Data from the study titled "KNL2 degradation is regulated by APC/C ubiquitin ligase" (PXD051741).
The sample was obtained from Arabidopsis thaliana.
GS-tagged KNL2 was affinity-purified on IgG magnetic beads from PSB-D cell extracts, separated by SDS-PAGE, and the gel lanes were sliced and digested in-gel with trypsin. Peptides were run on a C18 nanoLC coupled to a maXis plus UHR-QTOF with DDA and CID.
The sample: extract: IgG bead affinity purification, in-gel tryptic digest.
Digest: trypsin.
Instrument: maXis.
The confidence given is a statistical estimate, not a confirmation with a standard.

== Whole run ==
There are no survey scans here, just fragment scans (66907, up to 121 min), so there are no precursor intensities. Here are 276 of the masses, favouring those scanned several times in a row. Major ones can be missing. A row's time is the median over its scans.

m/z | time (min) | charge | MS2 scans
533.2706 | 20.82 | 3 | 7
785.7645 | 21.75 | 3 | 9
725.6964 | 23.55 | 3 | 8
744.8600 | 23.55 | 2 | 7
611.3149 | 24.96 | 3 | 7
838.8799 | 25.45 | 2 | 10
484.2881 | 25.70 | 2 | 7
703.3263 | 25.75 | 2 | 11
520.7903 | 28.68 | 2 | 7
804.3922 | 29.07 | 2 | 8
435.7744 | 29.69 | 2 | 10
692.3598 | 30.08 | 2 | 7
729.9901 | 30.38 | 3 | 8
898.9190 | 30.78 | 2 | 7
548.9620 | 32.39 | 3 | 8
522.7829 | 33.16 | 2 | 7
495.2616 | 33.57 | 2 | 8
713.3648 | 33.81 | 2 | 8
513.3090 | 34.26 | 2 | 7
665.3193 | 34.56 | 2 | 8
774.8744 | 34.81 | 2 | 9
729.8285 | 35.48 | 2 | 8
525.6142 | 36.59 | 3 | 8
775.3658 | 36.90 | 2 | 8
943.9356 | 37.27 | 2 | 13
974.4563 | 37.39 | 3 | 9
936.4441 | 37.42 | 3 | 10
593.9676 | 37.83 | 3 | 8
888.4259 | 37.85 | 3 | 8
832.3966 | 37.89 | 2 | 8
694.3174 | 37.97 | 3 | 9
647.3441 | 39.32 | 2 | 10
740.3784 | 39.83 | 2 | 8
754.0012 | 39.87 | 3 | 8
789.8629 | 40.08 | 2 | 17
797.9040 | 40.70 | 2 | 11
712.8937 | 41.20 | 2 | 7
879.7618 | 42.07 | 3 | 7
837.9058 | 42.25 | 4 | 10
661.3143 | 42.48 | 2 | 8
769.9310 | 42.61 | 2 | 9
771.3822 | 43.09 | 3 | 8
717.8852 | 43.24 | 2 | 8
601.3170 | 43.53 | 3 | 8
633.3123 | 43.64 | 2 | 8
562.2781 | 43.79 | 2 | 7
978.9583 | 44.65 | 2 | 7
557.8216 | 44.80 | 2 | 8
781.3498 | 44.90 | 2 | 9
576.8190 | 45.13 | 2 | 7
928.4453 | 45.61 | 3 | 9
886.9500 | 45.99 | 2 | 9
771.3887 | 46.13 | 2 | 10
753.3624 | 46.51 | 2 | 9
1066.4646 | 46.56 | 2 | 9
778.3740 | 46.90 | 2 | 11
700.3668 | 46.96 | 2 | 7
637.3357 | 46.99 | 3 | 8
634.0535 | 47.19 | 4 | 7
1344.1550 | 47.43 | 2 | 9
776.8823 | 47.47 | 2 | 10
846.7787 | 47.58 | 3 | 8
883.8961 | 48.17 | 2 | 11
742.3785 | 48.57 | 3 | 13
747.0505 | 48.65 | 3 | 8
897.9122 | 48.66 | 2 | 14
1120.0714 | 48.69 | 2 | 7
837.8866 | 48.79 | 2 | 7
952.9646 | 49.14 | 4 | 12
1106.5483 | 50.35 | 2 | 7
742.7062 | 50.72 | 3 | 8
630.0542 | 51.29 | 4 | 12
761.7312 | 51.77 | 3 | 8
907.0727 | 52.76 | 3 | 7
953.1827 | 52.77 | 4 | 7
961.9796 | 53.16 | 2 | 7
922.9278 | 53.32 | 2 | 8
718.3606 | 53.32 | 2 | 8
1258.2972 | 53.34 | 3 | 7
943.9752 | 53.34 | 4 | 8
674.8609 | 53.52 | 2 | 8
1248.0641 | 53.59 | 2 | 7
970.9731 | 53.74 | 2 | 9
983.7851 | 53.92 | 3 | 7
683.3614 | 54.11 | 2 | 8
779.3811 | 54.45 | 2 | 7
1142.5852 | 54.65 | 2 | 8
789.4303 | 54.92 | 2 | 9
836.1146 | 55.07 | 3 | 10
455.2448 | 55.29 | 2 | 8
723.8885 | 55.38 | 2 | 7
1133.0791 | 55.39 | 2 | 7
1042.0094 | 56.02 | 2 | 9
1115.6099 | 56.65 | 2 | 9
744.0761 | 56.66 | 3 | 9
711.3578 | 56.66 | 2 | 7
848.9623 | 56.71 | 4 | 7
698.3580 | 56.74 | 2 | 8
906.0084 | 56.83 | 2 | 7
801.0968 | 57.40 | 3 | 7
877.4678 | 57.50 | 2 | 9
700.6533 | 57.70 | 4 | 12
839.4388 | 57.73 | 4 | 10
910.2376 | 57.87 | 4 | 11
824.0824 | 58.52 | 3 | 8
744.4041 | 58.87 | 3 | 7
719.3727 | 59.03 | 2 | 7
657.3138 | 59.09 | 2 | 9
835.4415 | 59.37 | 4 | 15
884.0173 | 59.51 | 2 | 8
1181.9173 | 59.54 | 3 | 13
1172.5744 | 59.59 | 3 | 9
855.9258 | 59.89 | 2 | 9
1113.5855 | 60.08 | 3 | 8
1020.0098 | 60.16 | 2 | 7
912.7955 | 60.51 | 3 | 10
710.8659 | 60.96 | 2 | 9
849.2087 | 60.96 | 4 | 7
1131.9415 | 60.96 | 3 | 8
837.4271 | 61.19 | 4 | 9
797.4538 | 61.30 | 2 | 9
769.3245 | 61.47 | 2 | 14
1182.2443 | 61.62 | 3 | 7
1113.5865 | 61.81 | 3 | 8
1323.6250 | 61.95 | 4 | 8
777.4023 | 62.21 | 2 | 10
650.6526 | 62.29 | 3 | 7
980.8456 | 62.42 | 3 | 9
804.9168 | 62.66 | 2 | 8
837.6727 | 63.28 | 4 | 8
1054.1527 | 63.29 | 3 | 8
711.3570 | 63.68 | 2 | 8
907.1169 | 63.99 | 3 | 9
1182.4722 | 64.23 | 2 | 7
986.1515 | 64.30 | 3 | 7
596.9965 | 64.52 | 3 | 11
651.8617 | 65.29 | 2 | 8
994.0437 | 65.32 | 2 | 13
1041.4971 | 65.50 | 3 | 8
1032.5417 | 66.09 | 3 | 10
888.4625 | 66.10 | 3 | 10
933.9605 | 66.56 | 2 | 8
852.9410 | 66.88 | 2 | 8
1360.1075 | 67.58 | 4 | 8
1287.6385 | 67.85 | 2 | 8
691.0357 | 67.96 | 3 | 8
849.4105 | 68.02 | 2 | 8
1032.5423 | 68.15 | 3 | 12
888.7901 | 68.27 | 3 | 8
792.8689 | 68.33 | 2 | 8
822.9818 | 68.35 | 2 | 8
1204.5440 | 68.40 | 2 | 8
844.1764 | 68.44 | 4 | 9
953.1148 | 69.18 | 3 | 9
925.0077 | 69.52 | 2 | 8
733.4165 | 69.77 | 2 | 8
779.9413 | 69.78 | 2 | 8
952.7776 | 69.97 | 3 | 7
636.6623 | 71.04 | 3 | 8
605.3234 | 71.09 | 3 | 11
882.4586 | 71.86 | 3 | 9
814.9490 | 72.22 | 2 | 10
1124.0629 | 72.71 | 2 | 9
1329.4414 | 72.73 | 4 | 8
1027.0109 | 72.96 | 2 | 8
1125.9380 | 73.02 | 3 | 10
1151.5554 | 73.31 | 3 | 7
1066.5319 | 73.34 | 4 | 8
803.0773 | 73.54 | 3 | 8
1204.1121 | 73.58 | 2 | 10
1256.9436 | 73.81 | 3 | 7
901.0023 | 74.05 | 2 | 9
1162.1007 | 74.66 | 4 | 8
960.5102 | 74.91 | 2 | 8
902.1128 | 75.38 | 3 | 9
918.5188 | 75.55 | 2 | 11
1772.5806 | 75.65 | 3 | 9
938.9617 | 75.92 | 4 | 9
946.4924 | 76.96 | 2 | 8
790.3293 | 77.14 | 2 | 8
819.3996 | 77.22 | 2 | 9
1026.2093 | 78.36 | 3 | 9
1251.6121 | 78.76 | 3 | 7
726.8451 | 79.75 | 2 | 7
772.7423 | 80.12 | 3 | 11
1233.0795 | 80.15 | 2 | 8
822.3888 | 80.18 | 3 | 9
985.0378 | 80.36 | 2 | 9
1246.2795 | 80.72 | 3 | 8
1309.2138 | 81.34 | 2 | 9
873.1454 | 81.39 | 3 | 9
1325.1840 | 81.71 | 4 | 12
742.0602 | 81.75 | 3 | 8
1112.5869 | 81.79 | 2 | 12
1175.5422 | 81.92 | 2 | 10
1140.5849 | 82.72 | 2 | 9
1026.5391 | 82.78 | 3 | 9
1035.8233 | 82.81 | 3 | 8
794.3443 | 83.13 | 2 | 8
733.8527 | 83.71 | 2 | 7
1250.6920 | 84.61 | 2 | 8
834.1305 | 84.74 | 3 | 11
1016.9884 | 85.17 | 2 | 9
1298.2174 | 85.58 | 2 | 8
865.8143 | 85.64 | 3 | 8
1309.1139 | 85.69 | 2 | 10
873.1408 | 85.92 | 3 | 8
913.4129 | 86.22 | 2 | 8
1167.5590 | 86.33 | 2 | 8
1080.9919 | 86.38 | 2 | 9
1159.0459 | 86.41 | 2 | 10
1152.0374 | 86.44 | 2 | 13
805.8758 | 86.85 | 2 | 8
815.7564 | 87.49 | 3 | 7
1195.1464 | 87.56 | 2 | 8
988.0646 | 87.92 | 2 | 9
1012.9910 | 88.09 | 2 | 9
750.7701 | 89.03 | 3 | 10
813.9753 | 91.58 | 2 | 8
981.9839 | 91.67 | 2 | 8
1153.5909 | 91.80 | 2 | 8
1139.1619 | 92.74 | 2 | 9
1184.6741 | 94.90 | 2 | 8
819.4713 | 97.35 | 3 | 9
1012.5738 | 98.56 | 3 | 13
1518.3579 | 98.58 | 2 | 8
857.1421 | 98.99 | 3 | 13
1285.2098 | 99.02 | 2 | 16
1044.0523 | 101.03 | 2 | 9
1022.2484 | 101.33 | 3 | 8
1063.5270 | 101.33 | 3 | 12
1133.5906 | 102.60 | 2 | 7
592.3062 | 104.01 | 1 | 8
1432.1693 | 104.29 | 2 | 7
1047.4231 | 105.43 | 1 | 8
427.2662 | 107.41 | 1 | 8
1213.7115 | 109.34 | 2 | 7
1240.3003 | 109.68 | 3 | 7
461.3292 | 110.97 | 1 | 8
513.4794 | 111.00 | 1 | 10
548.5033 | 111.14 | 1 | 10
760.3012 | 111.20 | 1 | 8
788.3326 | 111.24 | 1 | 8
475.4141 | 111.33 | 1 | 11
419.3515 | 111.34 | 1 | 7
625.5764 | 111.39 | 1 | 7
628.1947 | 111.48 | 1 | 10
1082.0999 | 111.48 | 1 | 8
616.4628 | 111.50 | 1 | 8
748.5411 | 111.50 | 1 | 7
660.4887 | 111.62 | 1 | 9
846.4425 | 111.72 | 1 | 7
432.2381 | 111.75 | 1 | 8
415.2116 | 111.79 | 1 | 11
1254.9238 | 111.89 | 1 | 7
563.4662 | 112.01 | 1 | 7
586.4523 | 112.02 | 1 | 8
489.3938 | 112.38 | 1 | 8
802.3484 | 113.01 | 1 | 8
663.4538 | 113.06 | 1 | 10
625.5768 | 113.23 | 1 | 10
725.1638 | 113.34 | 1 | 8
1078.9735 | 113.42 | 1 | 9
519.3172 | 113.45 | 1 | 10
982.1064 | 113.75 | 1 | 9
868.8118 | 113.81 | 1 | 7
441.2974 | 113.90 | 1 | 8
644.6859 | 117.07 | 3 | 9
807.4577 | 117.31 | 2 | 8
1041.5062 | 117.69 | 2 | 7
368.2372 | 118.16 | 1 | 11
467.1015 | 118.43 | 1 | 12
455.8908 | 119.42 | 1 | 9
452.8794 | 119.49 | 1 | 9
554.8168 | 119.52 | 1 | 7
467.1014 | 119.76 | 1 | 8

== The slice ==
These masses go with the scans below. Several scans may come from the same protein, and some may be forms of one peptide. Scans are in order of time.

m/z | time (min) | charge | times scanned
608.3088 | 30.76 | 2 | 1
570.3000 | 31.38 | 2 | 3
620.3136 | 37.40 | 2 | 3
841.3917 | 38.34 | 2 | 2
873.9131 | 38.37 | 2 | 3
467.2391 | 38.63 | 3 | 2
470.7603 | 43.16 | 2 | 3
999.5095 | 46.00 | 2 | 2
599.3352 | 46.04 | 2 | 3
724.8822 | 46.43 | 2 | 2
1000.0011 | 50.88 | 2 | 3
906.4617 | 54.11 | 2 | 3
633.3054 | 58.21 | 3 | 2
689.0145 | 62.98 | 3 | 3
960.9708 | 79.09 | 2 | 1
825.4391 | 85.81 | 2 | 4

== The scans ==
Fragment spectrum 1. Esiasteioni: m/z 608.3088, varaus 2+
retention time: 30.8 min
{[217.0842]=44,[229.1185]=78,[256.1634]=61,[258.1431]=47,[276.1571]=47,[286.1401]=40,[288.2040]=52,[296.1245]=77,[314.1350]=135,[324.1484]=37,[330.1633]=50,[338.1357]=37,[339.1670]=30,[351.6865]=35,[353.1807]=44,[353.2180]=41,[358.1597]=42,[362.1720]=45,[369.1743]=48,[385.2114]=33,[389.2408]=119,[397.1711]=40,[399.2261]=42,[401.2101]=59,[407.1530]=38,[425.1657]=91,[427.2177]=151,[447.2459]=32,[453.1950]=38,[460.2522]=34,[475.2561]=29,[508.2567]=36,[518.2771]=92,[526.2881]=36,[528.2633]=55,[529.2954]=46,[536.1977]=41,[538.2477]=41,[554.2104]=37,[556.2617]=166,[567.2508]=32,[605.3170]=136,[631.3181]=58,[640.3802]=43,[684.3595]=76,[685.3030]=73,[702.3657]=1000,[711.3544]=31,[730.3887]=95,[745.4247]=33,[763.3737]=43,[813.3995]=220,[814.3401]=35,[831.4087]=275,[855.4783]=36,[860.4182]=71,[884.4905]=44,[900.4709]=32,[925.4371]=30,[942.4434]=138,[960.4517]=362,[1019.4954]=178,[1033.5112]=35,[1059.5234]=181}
Assignment: GVVEEPSELEK (confident)
From: AT-rich interactive domain-containing protein 5 (ARID5, Q0WNR6)
Peak labels:
internal-VE	229.1185
b3	256.1634
y2-H2O	258.1431
y2	276.1571
internal-EPS-H2O	296.1245
internal-EPS	314.1350
internal-SEL	330.1633
y6++	351.6865
internal-VEE	358.1597
b4	385.2114
y3	389.2408
internal-PSEL	427.2177
y4	518.2771
internal-PSELE	556.2617
y5	605.3170
y6-H2O	684.3595
y6	702.3657
y7-H2O	813.3995
y7	831.4087
y8-H2O	942.4434
y8	960.4517
y9	1059.5234

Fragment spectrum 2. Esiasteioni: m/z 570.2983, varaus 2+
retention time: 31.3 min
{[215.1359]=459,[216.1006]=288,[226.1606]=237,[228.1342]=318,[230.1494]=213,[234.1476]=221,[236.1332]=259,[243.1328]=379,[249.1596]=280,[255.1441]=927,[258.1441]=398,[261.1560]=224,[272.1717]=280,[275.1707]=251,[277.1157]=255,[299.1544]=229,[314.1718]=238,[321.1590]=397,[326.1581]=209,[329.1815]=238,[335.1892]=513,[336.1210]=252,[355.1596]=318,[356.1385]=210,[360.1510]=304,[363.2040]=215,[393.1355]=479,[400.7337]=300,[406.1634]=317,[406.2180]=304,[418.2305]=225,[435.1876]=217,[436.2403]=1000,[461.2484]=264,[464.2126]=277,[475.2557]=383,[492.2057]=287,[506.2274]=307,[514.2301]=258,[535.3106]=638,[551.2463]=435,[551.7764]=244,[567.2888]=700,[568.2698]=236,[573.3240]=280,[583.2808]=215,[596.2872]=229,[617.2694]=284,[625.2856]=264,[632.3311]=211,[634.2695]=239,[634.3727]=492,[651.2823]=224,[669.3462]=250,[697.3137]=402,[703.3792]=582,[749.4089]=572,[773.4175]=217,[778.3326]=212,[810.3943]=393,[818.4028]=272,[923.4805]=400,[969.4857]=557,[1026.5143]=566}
Assignment: LGGYDVVTTSK (confident)
From: AT-rich interactive domain-containing protein 5 (ARID5, Q0WNR6)
Peak labels:
b3	228.1342
y2	234.1476
internal-DVV	314.1718
y3	335.1892
internal-GYD	336.1210
y4-H2O	418.2305
internal-GYDV	435.1876
y4	436.2403
b5	506.2274
y5	535.3106
y6	634.3727
y7	749.4089
y9	969.4857
y10	1026.5143
Looks chimeric with: SQLLETEYR [z=2] - b2 216.1006, b3 329.1815, y4 568.2698, y5 697.3137, y7 923.4805

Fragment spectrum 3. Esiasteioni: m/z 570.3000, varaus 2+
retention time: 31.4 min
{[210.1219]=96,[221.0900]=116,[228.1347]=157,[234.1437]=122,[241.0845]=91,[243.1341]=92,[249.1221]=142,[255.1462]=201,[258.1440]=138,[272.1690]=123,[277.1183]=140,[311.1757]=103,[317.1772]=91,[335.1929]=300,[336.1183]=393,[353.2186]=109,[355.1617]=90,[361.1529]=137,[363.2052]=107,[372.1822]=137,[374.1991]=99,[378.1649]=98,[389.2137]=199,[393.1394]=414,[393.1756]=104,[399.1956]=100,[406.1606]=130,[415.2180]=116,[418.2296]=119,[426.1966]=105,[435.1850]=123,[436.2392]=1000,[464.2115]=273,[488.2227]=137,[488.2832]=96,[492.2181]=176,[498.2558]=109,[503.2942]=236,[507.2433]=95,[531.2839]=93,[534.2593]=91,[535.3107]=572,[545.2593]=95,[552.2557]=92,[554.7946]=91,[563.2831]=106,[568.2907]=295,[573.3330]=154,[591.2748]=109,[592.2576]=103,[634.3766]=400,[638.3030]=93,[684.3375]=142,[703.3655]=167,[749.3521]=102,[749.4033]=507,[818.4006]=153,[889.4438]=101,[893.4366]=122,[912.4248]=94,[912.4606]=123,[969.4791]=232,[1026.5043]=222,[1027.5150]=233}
The same precursor as scan 2 and at about the same time. The peaks in common include that scan's y2, y3, y4, y5, y6, y7, y9 and y10.
Assignment: LGGYDVVTTSK (confident)
From: AT-rich interactive domain-containing protein 5 (ARID5, Q0WNR6)
Peak labels:
b3-H2O	210.1219
b3	228.1347
y2	234.1437
y3-H2O	317.1772
y3	335.1929
internal-GYD	336.1183
internal-YDV	378.1649
internal-GGYD	393.1394
internal-DVVT	415.2180
y4-H2O	418.2296
internal-GYDV	435.1850
y4	436.2392
b5-H2O	488.2227
y5	535.3107
y6	634.3766
y7	749.4033
y8	912.4606
y9	969.4791
y10	1026.5043
y10 13C	1027.5150

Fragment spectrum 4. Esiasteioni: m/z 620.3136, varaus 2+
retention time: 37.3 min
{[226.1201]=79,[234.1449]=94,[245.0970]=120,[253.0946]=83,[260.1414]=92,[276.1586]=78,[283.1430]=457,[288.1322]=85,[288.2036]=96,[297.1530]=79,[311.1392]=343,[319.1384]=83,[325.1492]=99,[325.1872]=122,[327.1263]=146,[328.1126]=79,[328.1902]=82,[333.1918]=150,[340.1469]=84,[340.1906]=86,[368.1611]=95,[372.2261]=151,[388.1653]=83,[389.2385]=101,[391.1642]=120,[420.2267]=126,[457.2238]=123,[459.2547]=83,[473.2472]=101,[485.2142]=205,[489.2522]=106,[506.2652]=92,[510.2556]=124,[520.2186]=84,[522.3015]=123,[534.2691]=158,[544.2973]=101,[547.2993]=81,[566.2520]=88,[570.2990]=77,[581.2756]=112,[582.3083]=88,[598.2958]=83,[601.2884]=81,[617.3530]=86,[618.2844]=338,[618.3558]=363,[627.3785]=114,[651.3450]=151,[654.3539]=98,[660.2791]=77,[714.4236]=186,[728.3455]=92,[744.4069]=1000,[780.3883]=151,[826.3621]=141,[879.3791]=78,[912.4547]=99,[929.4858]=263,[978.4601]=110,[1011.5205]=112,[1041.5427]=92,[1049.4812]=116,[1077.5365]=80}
Assignment: FYGQPLNC[Carbamidomethyl]LK (confident)
From: AT-rich interactive domain-containing protein 5 (ARID5, Q0WNR6)
Peak labels:
a2	283.1430
b2	311.1392
internal-PLN	325.1872
b3	368.1611
internal-LNC[Carbamidomethyl]	388.1653
y3	420.2267
internal-PLNC[Carbamidomethyl]	485.2142
y4	534.2691
y6	744.4069
y8-NH3	912.4547
y8	929.4858

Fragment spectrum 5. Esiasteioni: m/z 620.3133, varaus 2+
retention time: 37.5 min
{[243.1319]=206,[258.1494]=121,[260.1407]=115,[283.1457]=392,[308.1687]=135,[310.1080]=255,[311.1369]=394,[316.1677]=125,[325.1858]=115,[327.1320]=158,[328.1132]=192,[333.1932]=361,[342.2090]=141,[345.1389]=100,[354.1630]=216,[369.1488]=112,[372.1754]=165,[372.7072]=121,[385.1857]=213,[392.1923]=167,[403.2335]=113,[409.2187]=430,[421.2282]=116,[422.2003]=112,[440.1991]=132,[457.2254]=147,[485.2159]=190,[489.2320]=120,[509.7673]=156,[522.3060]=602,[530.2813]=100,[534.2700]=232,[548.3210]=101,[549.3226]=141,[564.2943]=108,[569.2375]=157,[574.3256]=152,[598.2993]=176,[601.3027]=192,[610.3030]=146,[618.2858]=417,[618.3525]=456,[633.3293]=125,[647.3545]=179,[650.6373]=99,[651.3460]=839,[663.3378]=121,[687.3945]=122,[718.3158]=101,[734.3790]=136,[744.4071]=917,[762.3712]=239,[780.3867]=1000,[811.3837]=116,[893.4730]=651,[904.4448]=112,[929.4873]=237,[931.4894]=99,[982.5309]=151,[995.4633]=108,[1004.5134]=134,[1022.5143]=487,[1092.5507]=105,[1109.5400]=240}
The same precursor as scan 4 and at about the same time. Recurring here: scan 4's b2, y4, y6 and y8.
Assignment: FYGQPLNC[Carbamidomethyl]LK (confident)
From: AT-rich interactive domain-containing protein 5 (ARID5, Q0WNR6)
Peak labels:
a2	283.1457
b2	311.1369
y6++	372.7072
y4	534.2700
y5	647.3545
y6	744.4071
y8	929.4873
y9	1092.5507
Looks chimeric with: QSELEEIYAR [z=2] - b3 345.1389, y3 409.2187, y4 522.3060, y5 651.3460, y6 780.3867, y7 893.4730, y8 1022.5143, y9 1109.5400

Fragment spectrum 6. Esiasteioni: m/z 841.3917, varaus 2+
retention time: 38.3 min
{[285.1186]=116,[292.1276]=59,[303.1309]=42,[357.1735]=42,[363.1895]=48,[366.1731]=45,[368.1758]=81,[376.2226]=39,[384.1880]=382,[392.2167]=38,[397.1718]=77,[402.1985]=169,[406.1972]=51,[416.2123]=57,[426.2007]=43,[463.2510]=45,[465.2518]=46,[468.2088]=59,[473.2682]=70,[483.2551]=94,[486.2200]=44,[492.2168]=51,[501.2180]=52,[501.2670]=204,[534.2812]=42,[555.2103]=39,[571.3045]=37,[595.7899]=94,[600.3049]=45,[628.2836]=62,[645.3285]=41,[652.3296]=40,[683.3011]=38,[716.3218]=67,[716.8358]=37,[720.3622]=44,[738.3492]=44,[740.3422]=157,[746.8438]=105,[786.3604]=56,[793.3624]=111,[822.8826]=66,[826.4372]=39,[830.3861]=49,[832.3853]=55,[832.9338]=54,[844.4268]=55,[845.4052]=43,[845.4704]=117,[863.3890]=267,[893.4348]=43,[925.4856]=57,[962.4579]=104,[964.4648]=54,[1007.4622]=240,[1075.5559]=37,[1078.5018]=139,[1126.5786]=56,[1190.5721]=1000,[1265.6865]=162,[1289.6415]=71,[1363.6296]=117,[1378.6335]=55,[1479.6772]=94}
Assignment: TTTGMDLVFSHESEK (confident)
From: AT-rich interactive domain-containing protein 5 (ARID5, Q0WNR6)
Peak labels:
y3	363.1895
b5	492.2168
b11++	595.7899
y6	716.3218
y13++	740.3422
precursor-H2O++	832.3853
y7	863.3890
y8	962.4579
y9	1075.5559
b11	1190.5721
y12	1378.6335
y13	1479.6772

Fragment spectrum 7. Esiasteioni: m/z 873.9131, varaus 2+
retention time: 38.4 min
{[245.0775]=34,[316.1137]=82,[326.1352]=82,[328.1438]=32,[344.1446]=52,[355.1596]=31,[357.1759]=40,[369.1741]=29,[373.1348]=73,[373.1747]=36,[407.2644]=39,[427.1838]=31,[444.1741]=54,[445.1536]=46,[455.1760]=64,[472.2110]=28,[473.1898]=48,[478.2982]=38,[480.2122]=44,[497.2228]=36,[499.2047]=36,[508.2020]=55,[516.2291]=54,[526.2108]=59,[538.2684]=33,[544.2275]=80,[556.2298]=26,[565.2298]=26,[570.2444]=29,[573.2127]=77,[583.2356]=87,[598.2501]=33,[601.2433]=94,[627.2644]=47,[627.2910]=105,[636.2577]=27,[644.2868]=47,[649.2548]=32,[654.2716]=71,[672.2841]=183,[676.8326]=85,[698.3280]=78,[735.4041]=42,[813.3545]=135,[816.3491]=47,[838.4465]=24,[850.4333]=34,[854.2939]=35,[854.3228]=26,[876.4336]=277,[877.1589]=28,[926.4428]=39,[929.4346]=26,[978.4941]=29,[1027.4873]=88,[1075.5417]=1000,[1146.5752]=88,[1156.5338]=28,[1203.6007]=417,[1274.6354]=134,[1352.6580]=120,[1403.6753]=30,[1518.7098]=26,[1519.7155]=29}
Assignment: EVDEAGAPQDQEAFIK (confident)
From: AT-rich interactive domain-containing protein 5 (ARID5, Q0WNR6)
Peak labels:
internal-DE	245.0775
internal-DEA	316.1137
b3-H2O	326.1352
b3	344.1446
internal-DQE	373.1348
y3	407.2644
internal-DQEA	444.1741
b4-H2O	455.1760
b4	473.1898
y4	478.2982
a5	516.2291
b5-H2O	526.2108
y9++	538.2684
b5	544.2275
b6-H2O	583.2356
internal-PQDQE	598.2501
b6	601.2433
a7	644.2868
b7-H2O	654.2716
b7	672.2841
y6	735.4041
y7	850.4333
y8	978.4941
y9	1075.5417
y10	1146.5752
y11	1203.6007
y12	1274.6354
y13	1403.6753
y14	1518.7098
y14 13C	1519.7155

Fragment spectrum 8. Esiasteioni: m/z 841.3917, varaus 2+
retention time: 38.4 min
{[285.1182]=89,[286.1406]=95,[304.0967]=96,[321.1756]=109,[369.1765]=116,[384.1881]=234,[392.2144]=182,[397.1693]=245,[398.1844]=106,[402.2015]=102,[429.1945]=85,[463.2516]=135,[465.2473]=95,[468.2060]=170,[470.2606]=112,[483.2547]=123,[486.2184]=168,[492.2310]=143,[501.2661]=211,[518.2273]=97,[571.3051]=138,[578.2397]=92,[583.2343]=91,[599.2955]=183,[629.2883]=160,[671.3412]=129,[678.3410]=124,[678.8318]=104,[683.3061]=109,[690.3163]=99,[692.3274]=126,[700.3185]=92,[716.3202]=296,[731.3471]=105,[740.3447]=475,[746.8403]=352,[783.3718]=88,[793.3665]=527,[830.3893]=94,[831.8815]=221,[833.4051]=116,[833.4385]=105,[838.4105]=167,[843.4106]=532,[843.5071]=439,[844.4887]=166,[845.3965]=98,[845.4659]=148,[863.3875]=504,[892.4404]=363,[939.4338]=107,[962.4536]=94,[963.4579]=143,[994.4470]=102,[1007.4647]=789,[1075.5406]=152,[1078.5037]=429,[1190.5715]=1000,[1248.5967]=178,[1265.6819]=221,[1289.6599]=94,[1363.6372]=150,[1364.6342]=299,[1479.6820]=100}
The same precursor as scan 6 and at about the same time. The peaks in common include scan 6's b11, y6, y7, y8, y9, y13 and y13++.
Assignment: TTTGMDLVFSHESEK (confident)
From: AT-rich interactive domain-containing protein 5 (ARID5, Q0WNR6)
Peak labels:
b3-H2O	286.1406
internal-GMD	304.0967
y4	492.2310
y5	629.2883
y6	716.3202
y13-H2O++	731.3471
y13++	740.3447
y7	863.3875
y8	962.4536
y9	1075.5406
b11	1190.5715
y13	1479.6820

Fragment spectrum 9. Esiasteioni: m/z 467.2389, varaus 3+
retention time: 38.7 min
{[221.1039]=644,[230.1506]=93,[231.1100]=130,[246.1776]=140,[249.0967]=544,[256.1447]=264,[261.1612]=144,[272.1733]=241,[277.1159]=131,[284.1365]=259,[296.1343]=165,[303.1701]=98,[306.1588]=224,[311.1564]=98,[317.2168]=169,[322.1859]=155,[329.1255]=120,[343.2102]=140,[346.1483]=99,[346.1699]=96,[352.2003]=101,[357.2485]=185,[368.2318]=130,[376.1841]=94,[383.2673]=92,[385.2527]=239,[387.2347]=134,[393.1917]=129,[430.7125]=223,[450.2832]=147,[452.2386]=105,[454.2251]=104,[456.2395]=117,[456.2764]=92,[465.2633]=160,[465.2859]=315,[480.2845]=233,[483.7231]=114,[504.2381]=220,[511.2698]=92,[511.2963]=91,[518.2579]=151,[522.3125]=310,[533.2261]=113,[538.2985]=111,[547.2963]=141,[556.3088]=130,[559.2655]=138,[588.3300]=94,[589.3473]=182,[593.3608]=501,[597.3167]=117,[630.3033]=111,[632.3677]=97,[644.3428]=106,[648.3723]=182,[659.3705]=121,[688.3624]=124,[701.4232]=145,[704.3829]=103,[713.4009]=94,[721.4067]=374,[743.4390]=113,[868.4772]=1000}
Assignment: [Gln->pyro-Glu]-QHPWFQAHLPR (confident)
From: SNF1-related protein kinase catalytic subunit alpha KIN10 (KIN10, Q38997)
Peak labels:
a2	221.1039
b2	249.0967
y2	272.1733
internal-AHL	322.1859
b3-NH3	329.1255
b3	346.1483
y3-NH3	368.2318
y3	385.2527
y4	522.3125
internal-PWFQ	559.2655
y5	593.3608
internal-PWFQA	630.3033
y6-NH3	704.3829
y6	721.4067
y7	868.4772

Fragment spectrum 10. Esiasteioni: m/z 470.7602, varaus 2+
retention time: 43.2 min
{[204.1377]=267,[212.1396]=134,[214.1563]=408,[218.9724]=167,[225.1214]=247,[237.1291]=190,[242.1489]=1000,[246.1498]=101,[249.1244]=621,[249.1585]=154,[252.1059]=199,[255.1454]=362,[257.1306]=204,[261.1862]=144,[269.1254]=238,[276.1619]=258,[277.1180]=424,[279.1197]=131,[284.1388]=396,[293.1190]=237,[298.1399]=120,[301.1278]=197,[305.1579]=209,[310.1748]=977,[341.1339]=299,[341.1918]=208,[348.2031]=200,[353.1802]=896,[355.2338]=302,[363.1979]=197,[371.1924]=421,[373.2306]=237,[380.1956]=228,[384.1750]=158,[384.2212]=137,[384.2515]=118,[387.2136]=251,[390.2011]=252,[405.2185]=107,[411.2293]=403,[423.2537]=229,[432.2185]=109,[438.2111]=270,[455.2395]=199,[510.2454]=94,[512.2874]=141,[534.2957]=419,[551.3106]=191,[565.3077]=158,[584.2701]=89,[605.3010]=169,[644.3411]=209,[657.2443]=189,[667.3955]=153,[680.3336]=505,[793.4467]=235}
Assignment: FEIQLYK (fairly confident)
From: SNF1-related protein kinase catalytic subunit alpha KIN10 (KIN10, Q38997) (or a close relative)
Peak labels:
a2	249.1244
y4++	276.1619
b2	277.1180
y2	310.1748
internal-EIQ-H2O	353.1802
internal-IQL	355.2338
internal-EIQ	371.1924
b3	390.2011
y3	423.2537
y4-NH3	534.2957
y4	551.3106
y6	793.4467

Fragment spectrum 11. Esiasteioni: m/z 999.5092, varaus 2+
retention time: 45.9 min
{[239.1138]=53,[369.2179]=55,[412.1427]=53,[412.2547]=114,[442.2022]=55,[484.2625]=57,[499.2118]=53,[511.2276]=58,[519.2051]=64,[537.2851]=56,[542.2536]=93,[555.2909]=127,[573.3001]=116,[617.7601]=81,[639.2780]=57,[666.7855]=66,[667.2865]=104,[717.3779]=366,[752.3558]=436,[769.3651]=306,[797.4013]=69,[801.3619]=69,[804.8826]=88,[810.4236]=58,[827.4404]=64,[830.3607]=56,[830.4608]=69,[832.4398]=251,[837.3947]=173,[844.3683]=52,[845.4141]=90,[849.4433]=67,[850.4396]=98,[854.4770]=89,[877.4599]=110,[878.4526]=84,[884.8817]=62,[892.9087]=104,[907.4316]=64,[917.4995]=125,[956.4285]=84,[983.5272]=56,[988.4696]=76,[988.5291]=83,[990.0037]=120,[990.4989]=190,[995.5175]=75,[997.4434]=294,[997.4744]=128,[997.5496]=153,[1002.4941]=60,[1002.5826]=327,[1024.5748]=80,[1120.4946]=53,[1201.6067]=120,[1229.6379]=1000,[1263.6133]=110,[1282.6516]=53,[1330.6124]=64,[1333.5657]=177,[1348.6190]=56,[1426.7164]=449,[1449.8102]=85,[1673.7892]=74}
Assignment: QNGELNLPGSASLPSSGIEK (fairly confident)
From: AT-rich interactive domain-containing protein 5 (ARID5, Q0WNR6)
Peak labels:
b4-NH3	412.1427
b5	542.2536
b6-NH3	639.2780
y7	717.3779
b7-NH3	752.3558
y8	830.4608
y18++	878.4526
y9	917.4995
y10	988.5291
precursor-H2O++	990.4989
y13	1229.6379

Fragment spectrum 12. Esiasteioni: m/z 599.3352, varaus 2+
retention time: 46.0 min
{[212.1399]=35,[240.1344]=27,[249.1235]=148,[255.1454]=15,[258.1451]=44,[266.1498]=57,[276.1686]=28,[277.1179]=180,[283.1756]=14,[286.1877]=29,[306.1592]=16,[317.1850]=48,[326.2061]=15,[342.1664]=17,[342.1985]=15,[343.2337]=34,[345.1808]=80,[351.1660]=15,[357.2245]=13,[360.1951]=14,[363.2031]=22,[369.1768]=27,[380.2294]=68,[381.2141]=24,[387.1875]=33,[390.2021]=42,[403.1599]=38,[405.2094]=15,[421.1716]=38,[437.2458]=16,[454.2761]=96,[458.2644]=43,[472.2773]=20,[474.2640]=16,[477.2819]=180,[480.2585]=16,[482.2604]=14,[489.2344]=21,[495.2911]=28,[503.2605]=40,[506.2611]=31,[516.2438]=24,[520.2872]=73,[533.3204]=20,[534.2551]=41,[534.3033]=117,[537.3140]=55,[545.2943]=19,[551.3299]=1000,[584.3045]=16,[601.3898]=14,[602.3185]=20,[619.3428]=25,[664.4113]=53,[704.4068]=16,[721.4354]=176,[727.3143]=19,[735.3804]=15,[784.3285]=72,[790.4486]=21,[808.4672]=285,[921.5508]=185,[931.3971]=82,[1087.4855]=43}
Assignment: no reliable match

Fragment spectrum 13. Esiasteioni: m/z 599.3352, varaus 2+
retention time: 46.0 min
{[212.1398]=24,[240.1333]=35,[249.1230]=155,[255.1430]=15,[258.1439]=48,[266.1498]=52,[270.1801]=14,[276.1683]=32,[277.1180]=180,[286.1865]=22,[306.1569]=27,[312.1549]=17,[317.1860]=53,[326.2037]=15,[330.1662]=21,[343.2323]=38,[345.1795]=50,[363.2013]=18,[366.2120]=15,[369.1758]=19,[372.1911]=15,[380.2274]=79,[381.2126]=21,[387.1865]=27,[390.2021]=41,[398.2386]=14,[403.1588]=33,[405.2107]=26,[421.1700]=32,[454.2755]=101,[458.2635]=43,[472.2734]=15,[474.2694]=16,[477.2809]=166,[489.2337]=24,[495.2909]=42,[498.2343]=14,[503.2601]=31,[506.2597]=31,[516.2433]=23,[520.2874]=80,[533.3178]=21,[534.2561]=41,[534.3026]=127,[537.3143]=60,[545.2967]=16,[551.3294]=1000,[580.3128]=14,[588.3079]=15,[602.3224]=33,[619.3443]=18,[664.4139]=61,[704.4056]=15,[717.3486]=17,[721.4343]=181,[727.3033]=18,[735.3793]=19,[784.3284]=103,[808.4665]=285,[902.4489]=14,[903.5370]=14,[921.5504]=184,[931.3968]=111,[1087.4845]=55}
Assignment: no reliable match

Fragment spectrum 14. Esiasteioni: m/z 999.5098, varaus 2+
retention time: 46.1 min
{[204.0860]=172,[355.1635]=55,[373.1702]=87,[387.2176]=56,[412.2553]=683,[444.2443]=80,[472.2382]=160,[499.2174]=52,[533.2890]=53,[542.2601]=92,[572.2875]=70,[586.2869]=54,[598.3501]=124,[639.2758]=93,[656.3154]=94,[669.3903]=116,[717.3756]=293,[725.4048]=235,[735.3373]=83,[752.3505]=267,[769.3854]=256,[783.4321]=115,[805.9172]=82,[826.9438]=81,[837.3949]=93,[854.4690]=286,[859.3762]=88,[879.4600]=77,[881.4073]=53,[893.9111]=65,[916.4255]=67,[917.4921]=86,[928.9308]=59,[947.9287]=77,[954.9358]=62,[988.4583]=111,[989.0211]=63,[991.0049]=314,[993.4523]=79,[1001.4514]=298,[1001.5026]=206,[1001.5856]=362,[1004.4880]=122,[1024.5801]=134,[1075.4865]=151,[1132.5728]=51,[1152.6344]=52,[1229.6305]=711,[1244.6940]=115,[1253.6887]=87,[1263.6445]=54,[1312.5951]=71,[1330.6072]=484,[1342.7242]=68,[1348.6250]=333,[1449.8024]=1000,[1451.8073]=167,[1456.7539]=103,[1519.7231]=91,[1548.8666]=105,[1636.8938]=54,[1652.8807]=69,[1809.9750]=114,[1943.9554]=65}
Same precursor as scan 11 and at about the same time. Shared peaks include scan 11's b5, y7, y9 and y13.
Assignment: QNGELNLPGSASLPSSGIEK (fairly confident)
From: AT-rich interactive domain-containing protein 5 (ARID5, Q0WNR6)
Peak labels:
y5	533.2890
b5	542.2601
b6-NH3	639.2758
y7	717.3756
b7-NH3	752.3505
b7	769.3854
y9	917.4921
precursor-NH3++	991.0049
b10-NH3	993.4523
y12	1132.5728
y13	1229.6305
b13-H2O	1263.6445
y14	1342.7242
y15	1456.7539

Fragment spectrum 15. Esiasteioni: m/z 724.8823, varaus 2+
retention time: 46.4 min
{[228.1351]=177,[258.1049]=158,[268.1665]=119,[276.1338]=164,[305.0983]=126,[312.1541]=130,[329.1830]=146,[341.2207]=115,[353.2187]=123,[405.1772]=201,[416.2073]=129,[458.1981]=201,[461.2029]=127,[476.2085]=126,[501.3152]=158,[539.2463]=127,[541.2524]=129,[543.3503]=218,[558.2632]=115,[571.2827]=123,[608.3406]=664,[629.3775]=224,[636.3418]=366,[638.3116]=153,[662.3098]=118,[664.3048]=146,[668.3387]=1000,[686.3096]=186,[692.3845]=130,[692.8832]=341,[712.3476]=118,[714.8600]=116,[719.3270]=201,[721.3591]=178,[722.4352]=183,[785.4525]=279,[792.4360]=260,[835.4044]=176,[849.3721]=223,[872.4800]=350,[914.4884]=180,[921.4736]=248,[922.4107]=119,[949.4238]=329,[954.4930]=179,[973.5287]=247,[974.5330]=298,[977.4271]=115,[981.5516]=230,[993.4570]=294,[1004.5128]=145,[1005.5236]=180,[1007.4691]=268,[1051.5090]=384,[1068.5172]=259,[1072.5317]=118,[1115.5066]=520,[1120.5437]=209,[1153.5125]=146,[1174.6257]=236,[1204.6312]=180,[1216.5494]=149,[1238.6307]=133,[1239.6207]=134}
Assignment: LPGLM[Oxidation]EYQGVGLR (confident)
From: SNF1-related protein kinase catalytic subunit alpha KIN10 (KIN10, Q38997)
Peak labels:
b3	268.1665
y5	501.3152
y6	629.3775
y12-CH4SO++	636.3418
y12++	668.3387
precursor-CH4SO++	692.8832
y7	792.4360
y8	921.4736
y9-CH4SO	1004.5128
y9-CH4SO 13C	1005.5236
y9	1068.5172
y11-CH4SO	1174.6257
y11	1238.6307

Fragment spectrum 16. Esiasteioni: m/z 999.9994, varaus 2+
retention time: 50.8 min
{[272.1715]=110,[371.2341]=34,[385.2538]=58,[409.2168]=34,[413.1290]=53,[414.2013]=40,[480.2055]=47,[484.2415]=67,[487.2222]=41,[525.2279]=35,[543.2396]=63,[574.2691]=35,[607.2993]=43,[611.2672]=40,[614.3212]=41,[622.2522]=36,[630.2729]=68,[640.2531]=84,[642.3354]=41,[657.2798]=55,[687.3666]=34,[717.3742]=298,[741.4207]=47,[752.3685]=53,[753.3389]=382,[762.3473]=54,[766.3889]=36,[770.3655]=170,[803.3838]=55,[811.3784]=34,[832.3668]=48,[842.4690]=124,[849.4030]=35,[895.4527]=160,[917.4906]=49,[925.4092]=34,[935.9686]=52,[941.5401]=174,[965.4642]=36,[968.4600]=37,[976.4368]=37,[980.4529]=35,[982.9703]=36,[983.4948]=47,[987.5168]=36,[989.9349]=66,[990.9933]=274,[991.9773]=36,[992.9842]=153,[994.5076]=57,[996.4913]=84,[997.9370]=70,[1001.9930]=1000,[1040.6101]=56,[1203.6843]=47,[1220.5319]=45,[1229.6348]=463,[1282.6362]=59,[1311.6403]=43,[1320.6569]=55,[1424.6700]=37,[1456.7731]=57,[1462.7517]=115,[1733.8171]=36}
Relative to scan 14, the neutral mass is about 0.98 Da heavier. Shared peaks include scan 14's y7, y9, y13 and y15. Shifted by that mass: that scan's b5 to 543.2396, b7 to 770.3655.
Assignment: QN[Deamidated]GELNLPGSASLPSSGIEK (leaning)
From: AT-rich interactive domain-containing protein 5 (ARID5, Q0WNR6), if the peptide is right
Peak labels:
b4-NH3	413.1290
b5-H2O	525.2279
b5	543.2396
b6-NH3	640.2531
b6	657.2798
y7	717.3742
b7-NH3	753.3389
b7	770.3655
b8-H2O	849.4030
y9	917.4906
y19++	935.9686
precursor-H2O++	990.9933
y13	1229.6348
b13	1282.6362
y15	1456.7731

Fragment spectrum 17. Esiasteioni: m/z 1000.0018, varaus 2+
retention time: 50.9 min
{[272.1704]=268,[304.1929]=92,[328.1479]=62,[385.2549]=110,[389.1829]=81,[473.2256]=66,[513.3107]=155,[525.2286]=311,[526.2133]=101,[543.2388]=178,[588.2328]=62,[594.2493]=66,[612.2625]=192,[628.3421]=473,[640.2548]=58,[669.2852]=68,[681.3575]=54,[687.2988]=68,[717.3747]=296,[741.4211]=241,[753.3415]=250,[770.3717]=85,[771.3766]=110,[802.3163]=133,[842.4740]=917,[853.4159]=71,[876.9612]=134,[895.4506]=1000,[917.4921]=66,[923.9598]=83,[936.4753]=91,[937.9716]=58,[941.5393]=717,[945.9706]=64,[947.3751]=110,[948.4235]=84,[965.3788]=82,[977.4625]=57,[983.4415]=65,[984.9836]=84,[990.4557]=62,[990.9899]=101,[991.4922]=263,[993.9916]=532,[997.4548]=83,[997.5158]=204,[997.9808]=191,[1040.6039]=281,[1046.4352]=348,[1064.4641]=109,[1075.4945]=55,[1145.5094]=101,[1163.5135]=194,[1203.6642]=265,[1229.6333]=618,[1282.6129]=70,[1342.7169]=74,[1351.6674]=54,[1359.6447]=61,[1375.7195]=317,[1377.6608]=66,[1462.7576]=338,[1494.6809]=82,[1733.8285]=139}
Relative to scan 14, the neutral mass is about 0.98 Da heavier. Shared peaks include that scan's y7, y9, y13 and y14. Shifted by that mass: scan 14's b5 to 543.2388, b7 to 770.3717.
Assignment: QN[Deamidated]GELNLPGSASLPSSGIEK (fairly confident)
From: AT-rich interactive domain-containing protein 5 (ARID5, Q0WNR6)
Peak labels:
b5-H2O	525.2286
b5-NH3	526.2133
b5	543.2388
b6-NH3	640.2548
y7	717.3747
b7-NH3	753.3415
b7	770.3717
y9	917.4921
precursor-H2O++	990.9899
precursor-NH3++	991.4922
y13	1229.6333
b13	1282.6129
y14	1342.7169

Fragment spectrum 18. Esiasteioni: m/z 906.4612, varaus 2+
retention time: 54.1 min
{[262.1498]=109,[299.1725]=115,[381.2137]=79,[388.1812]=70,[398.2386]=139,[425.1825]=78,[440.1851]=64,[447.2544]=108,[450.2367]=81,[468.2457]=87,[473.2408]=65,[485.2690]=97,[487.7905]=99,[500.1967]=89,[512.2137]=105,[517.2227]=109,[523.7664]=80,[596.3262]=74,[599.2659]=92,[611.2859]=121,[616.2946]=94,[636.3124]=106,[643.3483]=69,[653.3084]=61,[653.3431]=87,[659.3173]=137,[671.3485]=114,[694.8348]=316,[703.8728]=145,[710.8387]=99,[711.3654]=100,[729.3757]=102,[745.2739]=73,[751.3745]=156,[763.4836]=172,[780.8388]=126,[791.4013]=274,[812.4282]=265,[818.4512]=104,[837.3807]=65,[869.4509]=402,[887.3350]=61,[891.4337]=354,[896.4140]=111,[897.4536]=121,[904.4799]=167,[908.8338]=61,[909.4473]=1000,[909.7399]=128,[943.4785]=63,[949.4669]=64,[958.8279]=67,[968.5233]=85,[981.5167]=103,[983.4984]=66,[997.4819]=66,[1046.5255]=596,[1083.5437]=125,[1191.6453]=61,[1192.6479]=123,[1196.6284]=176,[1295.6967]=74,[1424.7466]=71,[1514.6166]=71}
Assignment: QSTAEVIDVGPPADWVK (fairly confident)
From: AT-rich interactive domain-containing protein 5 (ARID5, Q0WNR6)
Peak labels:
b4	388.1812
b5-NH3	500.1967
b5	517.2227
b6-NH3	599.2659
b6	616.2946
y13-H2O++	703.8728
b7-H2O	711.3654
b7	729.3757
y7	812.4282
y8	869.4509
precursor-H2O++	897.4536
b9	943.4785
y9	968.5233
y10	1083.5437
y11	1196.6284
y12	1295.6967
y13	1424.7466

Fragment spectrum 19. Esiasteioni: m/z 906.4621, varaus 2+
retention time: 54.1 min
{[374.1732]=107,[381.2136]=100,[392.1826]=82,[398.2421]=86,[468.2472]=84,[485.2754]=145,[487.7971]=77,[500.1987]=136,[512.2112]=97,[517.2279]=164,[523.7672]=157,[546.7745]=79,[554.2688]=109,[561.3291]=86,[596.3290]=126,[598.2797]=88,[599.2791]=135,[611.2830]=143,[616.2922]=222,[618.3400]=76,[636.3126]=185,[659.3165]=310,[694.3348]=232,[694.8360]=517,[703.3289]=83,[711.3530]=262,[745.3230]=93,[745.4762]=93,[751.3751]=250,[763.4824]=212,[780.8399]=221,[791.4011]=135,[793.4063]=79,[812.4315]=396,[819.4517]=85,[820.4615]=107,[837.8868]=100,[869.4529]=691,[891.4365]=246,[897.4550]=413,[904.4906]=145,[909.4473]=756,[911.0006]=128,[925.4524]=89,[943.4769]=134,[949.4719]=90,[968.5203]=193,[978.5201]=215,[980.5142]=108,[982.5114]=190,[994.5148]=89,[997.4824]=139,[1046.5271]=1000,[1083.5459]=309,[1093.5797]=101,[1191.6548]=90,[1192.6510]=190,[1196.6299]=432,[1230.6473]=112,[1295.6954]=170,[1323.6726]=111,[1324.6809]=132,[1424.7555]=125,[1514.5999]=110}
The same precursor as scan 18 and at about the same time. The peaks in common include scan 18's b9, y7, y8, y9, y10, y11, y12 and y13.
Assignment: QSTAEVIDVGPPADWVK (fairly confident)
From: AT-rich interactive domain-containing protein 5 (ARID5, Q0WNR6)
Peak labels:
b5-NH3	500.1987
b5	517.2279
b6-H2O	598.2797
b6	616.2922
y7	812.4315
y8	869.4529
precursor-H2O++	897.4550
b9-H2O	925.4524
b9	943.4769
y9	968.5203
y10	1083.5459
y11	1196.6299
y12	1295.6954
y13	1424.7555

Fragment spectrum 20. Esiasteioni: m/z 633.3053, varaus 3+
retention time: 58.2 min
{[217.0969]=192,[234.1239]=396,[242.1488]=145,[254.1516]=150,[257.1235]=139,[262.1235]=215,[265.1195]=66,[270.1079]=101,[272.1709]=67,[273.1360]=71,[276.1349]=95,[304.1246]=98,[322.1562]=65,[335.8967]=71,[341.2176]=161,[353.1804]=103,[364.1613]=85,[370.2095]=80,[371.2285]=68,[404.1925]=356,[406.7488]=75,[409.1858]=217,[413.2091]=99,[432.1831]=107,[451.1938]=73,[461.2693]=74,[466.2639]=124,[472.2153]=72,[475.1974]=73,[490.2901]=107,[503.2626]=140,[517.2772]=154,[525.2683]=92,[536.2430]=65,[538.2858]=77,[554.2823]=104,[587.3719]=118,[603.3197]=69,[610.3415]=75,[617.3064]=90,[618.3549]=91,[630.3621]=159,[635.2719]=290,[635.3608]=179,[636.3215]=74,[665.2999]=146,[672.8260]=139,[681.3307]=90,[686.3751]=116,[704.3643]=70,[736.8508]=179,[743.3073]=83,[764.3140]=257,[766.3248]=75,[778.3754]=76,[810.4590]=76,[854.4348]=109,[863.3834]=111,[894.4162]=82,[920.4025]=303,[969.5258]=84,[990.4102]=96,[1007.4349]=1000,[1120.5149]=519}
Assignment: NFFQQIISGVEYC[Carbamidomethyl]HR (confident)
From: SNF1-related protein kinase catalytic subunit alpha KIN10 (KIN10, Q38997) (or a close relative)
Peak labels:
a2	234.1239
internal-QI	242.1488
internal-QQ	257.1235
internal-FQ	276.1349
internal-QQI	370.2095
internal-IISG	371.2285
internal-FQQ	404.1925
b3	409.1858
y3	472.2153
internal-FQQI	517.2772
y10++	617.3064
y4	635.2719
b5	665.2999
y11-NH3++	672.8260
y11++	681.3307
y12-NH3++	736.8508
y5	764.3140
b6	778.3754
y6	863.3834
y7	920.4025
y8-NH3	990.4102
y8	1007.4349
y9	1120.5149

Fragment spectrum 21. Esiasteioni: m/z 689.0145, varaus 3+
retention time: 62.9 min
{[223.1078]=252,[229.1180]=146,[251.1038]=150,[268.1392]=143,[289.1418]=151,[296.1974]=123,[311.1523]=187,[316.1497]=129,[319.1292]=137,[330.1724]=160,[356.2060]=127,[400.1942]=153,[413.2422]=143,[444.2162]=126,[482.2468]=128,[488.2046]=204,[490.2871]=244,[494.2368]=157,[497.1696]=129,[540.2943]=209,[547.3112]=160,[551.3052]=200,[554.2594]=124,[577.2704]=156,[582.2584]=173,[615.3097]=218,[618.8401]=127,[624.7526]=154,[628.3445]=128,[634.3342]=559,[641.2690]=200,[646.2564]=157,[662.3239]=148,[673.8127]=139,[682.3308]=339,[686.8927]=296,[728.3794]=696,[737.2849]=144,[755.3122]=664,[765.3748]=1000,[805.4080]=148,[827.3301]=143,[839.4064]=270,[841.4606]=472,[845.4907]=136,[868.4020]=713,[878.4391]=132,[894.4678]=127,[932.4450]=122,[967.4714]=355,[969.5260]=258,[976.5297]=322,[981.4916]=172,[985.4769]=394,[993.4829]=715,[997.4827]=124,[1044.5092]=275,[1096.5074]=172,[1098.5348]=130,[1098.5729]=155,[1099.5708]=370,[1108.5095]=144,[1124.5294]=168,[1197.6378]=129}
Assignment: KIDEEILQEVINM[Oxidation]GFDR (confident)
From: SNF1-related protein kinase catalytic subunit alpha KIN10 (KIN10, Q38997)
Peak labels:
y4	494.2368
y5-CH4SO	577.2704
b5	615.3097
y5	641.2690
b6	728.3794
y6	755.3122
b7	841.4606
y7	868.4020
y8	967.4714
b8	969.5260
y9	1096.5074
b9	1098.5729
b10	1197.6378
Looks chimeric with: SYMDIMSMIQR [z=2] - b2 251.1038, b4 497.1696, y5 634.3342, y6 765.3748, y8 993.4829, y9 1124.5294

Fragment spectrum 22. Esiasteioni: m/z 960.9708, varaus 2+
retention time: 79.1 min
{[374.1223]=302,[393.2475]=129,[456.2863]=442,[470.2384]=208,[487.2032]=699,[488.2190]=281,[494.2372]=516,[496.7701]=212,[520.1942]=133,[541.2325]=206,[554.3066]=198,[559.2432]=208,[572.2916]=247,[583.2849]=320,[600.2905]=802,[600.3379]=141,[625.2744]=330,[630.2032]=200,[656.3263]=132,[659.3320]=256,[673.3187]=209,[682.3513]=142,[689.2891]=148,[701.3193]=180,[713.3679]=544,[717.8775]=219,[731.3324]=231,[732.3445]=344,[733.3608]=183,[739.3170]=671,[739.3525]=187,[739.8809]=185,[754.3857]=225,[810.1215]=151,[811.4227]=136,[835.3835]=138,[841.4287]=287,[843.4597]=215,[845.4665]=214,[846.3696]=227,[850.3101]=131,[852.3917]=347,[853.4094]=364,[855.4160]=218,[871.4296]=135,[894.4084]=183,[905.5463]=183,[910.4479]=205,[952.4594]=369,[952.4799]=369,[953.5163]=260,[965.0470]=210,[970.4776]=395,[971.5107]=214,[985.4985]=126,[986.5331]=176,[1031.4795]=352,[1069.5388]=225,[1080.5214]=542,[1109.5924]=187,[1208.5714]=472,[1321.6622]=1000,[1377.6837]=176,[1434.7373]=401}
Assignment: IDEEILQEVINMGFDR (confident)
From: SNF1-related protein kinase catalytic subunit alpha KIN10 (KIN10, Q38997)
Peak labels:
b4	487.2032
y4	494.2372
a5	572.2916
b5	600.2905
y5	625.2744
b6	713.3679
y12++	717.8775
y6	739.3170
y7-NH3	835.3835
b7	841.4287
y7	852.3917
precursor-NH3++	952.4594
b8	970.4776
b9	1069.5388
y9	1080.5214
y10	1208.5714
y11	1321.6622
y12	1434.7373

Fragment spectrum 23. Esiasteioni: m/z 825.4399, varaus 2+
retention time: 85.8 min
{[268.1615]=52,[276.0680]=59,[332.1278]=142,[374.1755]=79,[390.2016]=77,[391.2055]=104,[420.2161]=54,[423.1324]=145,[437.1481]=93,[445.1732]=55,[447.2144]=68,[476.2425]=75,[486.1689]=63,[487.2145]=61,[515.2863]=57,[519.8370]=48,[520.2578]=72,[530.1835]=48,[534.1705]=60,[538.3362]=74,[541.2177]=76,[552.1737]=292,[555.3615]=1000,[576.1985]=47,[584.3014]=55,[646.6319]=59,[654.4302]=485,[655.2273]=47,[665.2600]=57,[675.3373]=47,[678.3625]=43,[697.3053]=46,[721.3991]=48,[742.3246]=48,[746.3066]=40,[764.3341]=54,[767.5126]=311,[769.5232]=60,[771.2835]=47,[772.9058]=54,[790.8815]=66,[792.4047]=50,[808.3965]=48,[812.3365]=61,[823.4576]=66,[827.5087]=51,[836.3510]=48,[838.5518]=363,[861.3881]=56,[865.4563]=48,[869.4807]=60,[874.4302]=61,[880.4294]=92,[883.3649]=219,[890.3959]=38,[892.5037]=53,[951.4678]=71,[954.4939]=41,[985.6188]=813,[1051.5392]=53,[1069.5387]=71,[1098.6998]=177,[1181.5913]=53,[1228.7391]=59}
Assignment: DC[Carbamidomethyl]FEIFALVPGLLR (confident)
From: AT-rich interactive domain-containing protein 5 (ARID5, Q0WNR6)
Peak labels:
b2	276.0680
internal-FEI	390.2016
b3	423.1324
internal-C[Carbamidomethyl]FE	437.1481
b4-H2O	534.1705
y5-NH3	538.3362
b4	552.1737
y5	555.3615
y6	654.4302
b5	665.2600
y7	767.5126
y8	838.5518
b7	883.3649
y9	985.6188
y10	1098.6998

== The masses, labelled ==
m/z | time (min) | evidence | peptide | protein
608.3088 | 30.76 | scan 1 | GVVEEPSELEK | ARID5
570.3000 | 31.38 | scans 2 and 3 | LGGYDVVTTSK | ARID5
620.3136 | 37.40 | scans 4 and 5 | FYGQPLNC[Carbamidomethyl]LK | ARID5
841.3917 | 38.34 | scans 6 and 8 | TTTGMDLVFSHESEK | ARID5
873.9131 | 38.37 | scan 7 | EVDEAGAPQDQEAFIK | ARID5
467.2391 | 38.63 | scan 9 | [Gln->pyro-Glu]-QHPWFQAHLPR | KIN10
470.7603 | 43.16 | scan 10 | FEIQLYK | KIN10 (or a close relative)
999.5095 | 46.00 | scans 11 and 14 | QNGELNLPGSASLPSSGIEK | ARID5
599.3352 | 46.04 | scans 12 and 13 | unknown | -
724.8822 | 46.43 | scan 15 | LPGLM[Oxidation]EYQGVGLR | KIN10
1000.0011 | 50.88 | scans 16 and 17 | QN[Deamidated]GELNLPGSASLPSSGIEK | ARID5
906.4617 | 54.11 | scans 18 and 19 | QSTAEVIDVGPPADWVK | ARID5
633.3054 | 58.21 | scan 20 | NFFQQIISGVEYC[Carbamidomethyl]HR | KIN10 (or a close relative)
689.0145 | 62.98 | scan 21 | KIDEEILQEVINM[Oxidation]GFDR | KIN10
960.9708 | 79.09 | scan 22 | IDEEILQEVINMGFDR | KIN10
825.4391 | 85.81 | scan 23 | DC[Carbamidomethyl]FEIFALVPGLLR | ARID5

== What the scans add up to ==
- Scans 1, 2, 3, 4, 5, 6, 7, 8, 11, 14, 17, 18, 19 and 23: 8 peptides of AT-rich interactive domain-containing protein 5 (ARID5, Q0WNR6). These scans cover residues 18-28, 135-150, 168-177, 185-195, 234-253, 318-349 and 357-370 of its 434 residues. Scan 16 may belong here too.
- Scans 9, 10, 15, 20, 21 and 22: 6 peptides of SNF1-related protein kinase catalytic subunit alpha KIN10 (KIN10, Q38997). These scans cover residues 121-135, 267-277, 292-308, 370-382 and 472-478 of its 512 residues. 2 of the peptides could also come from a close relative.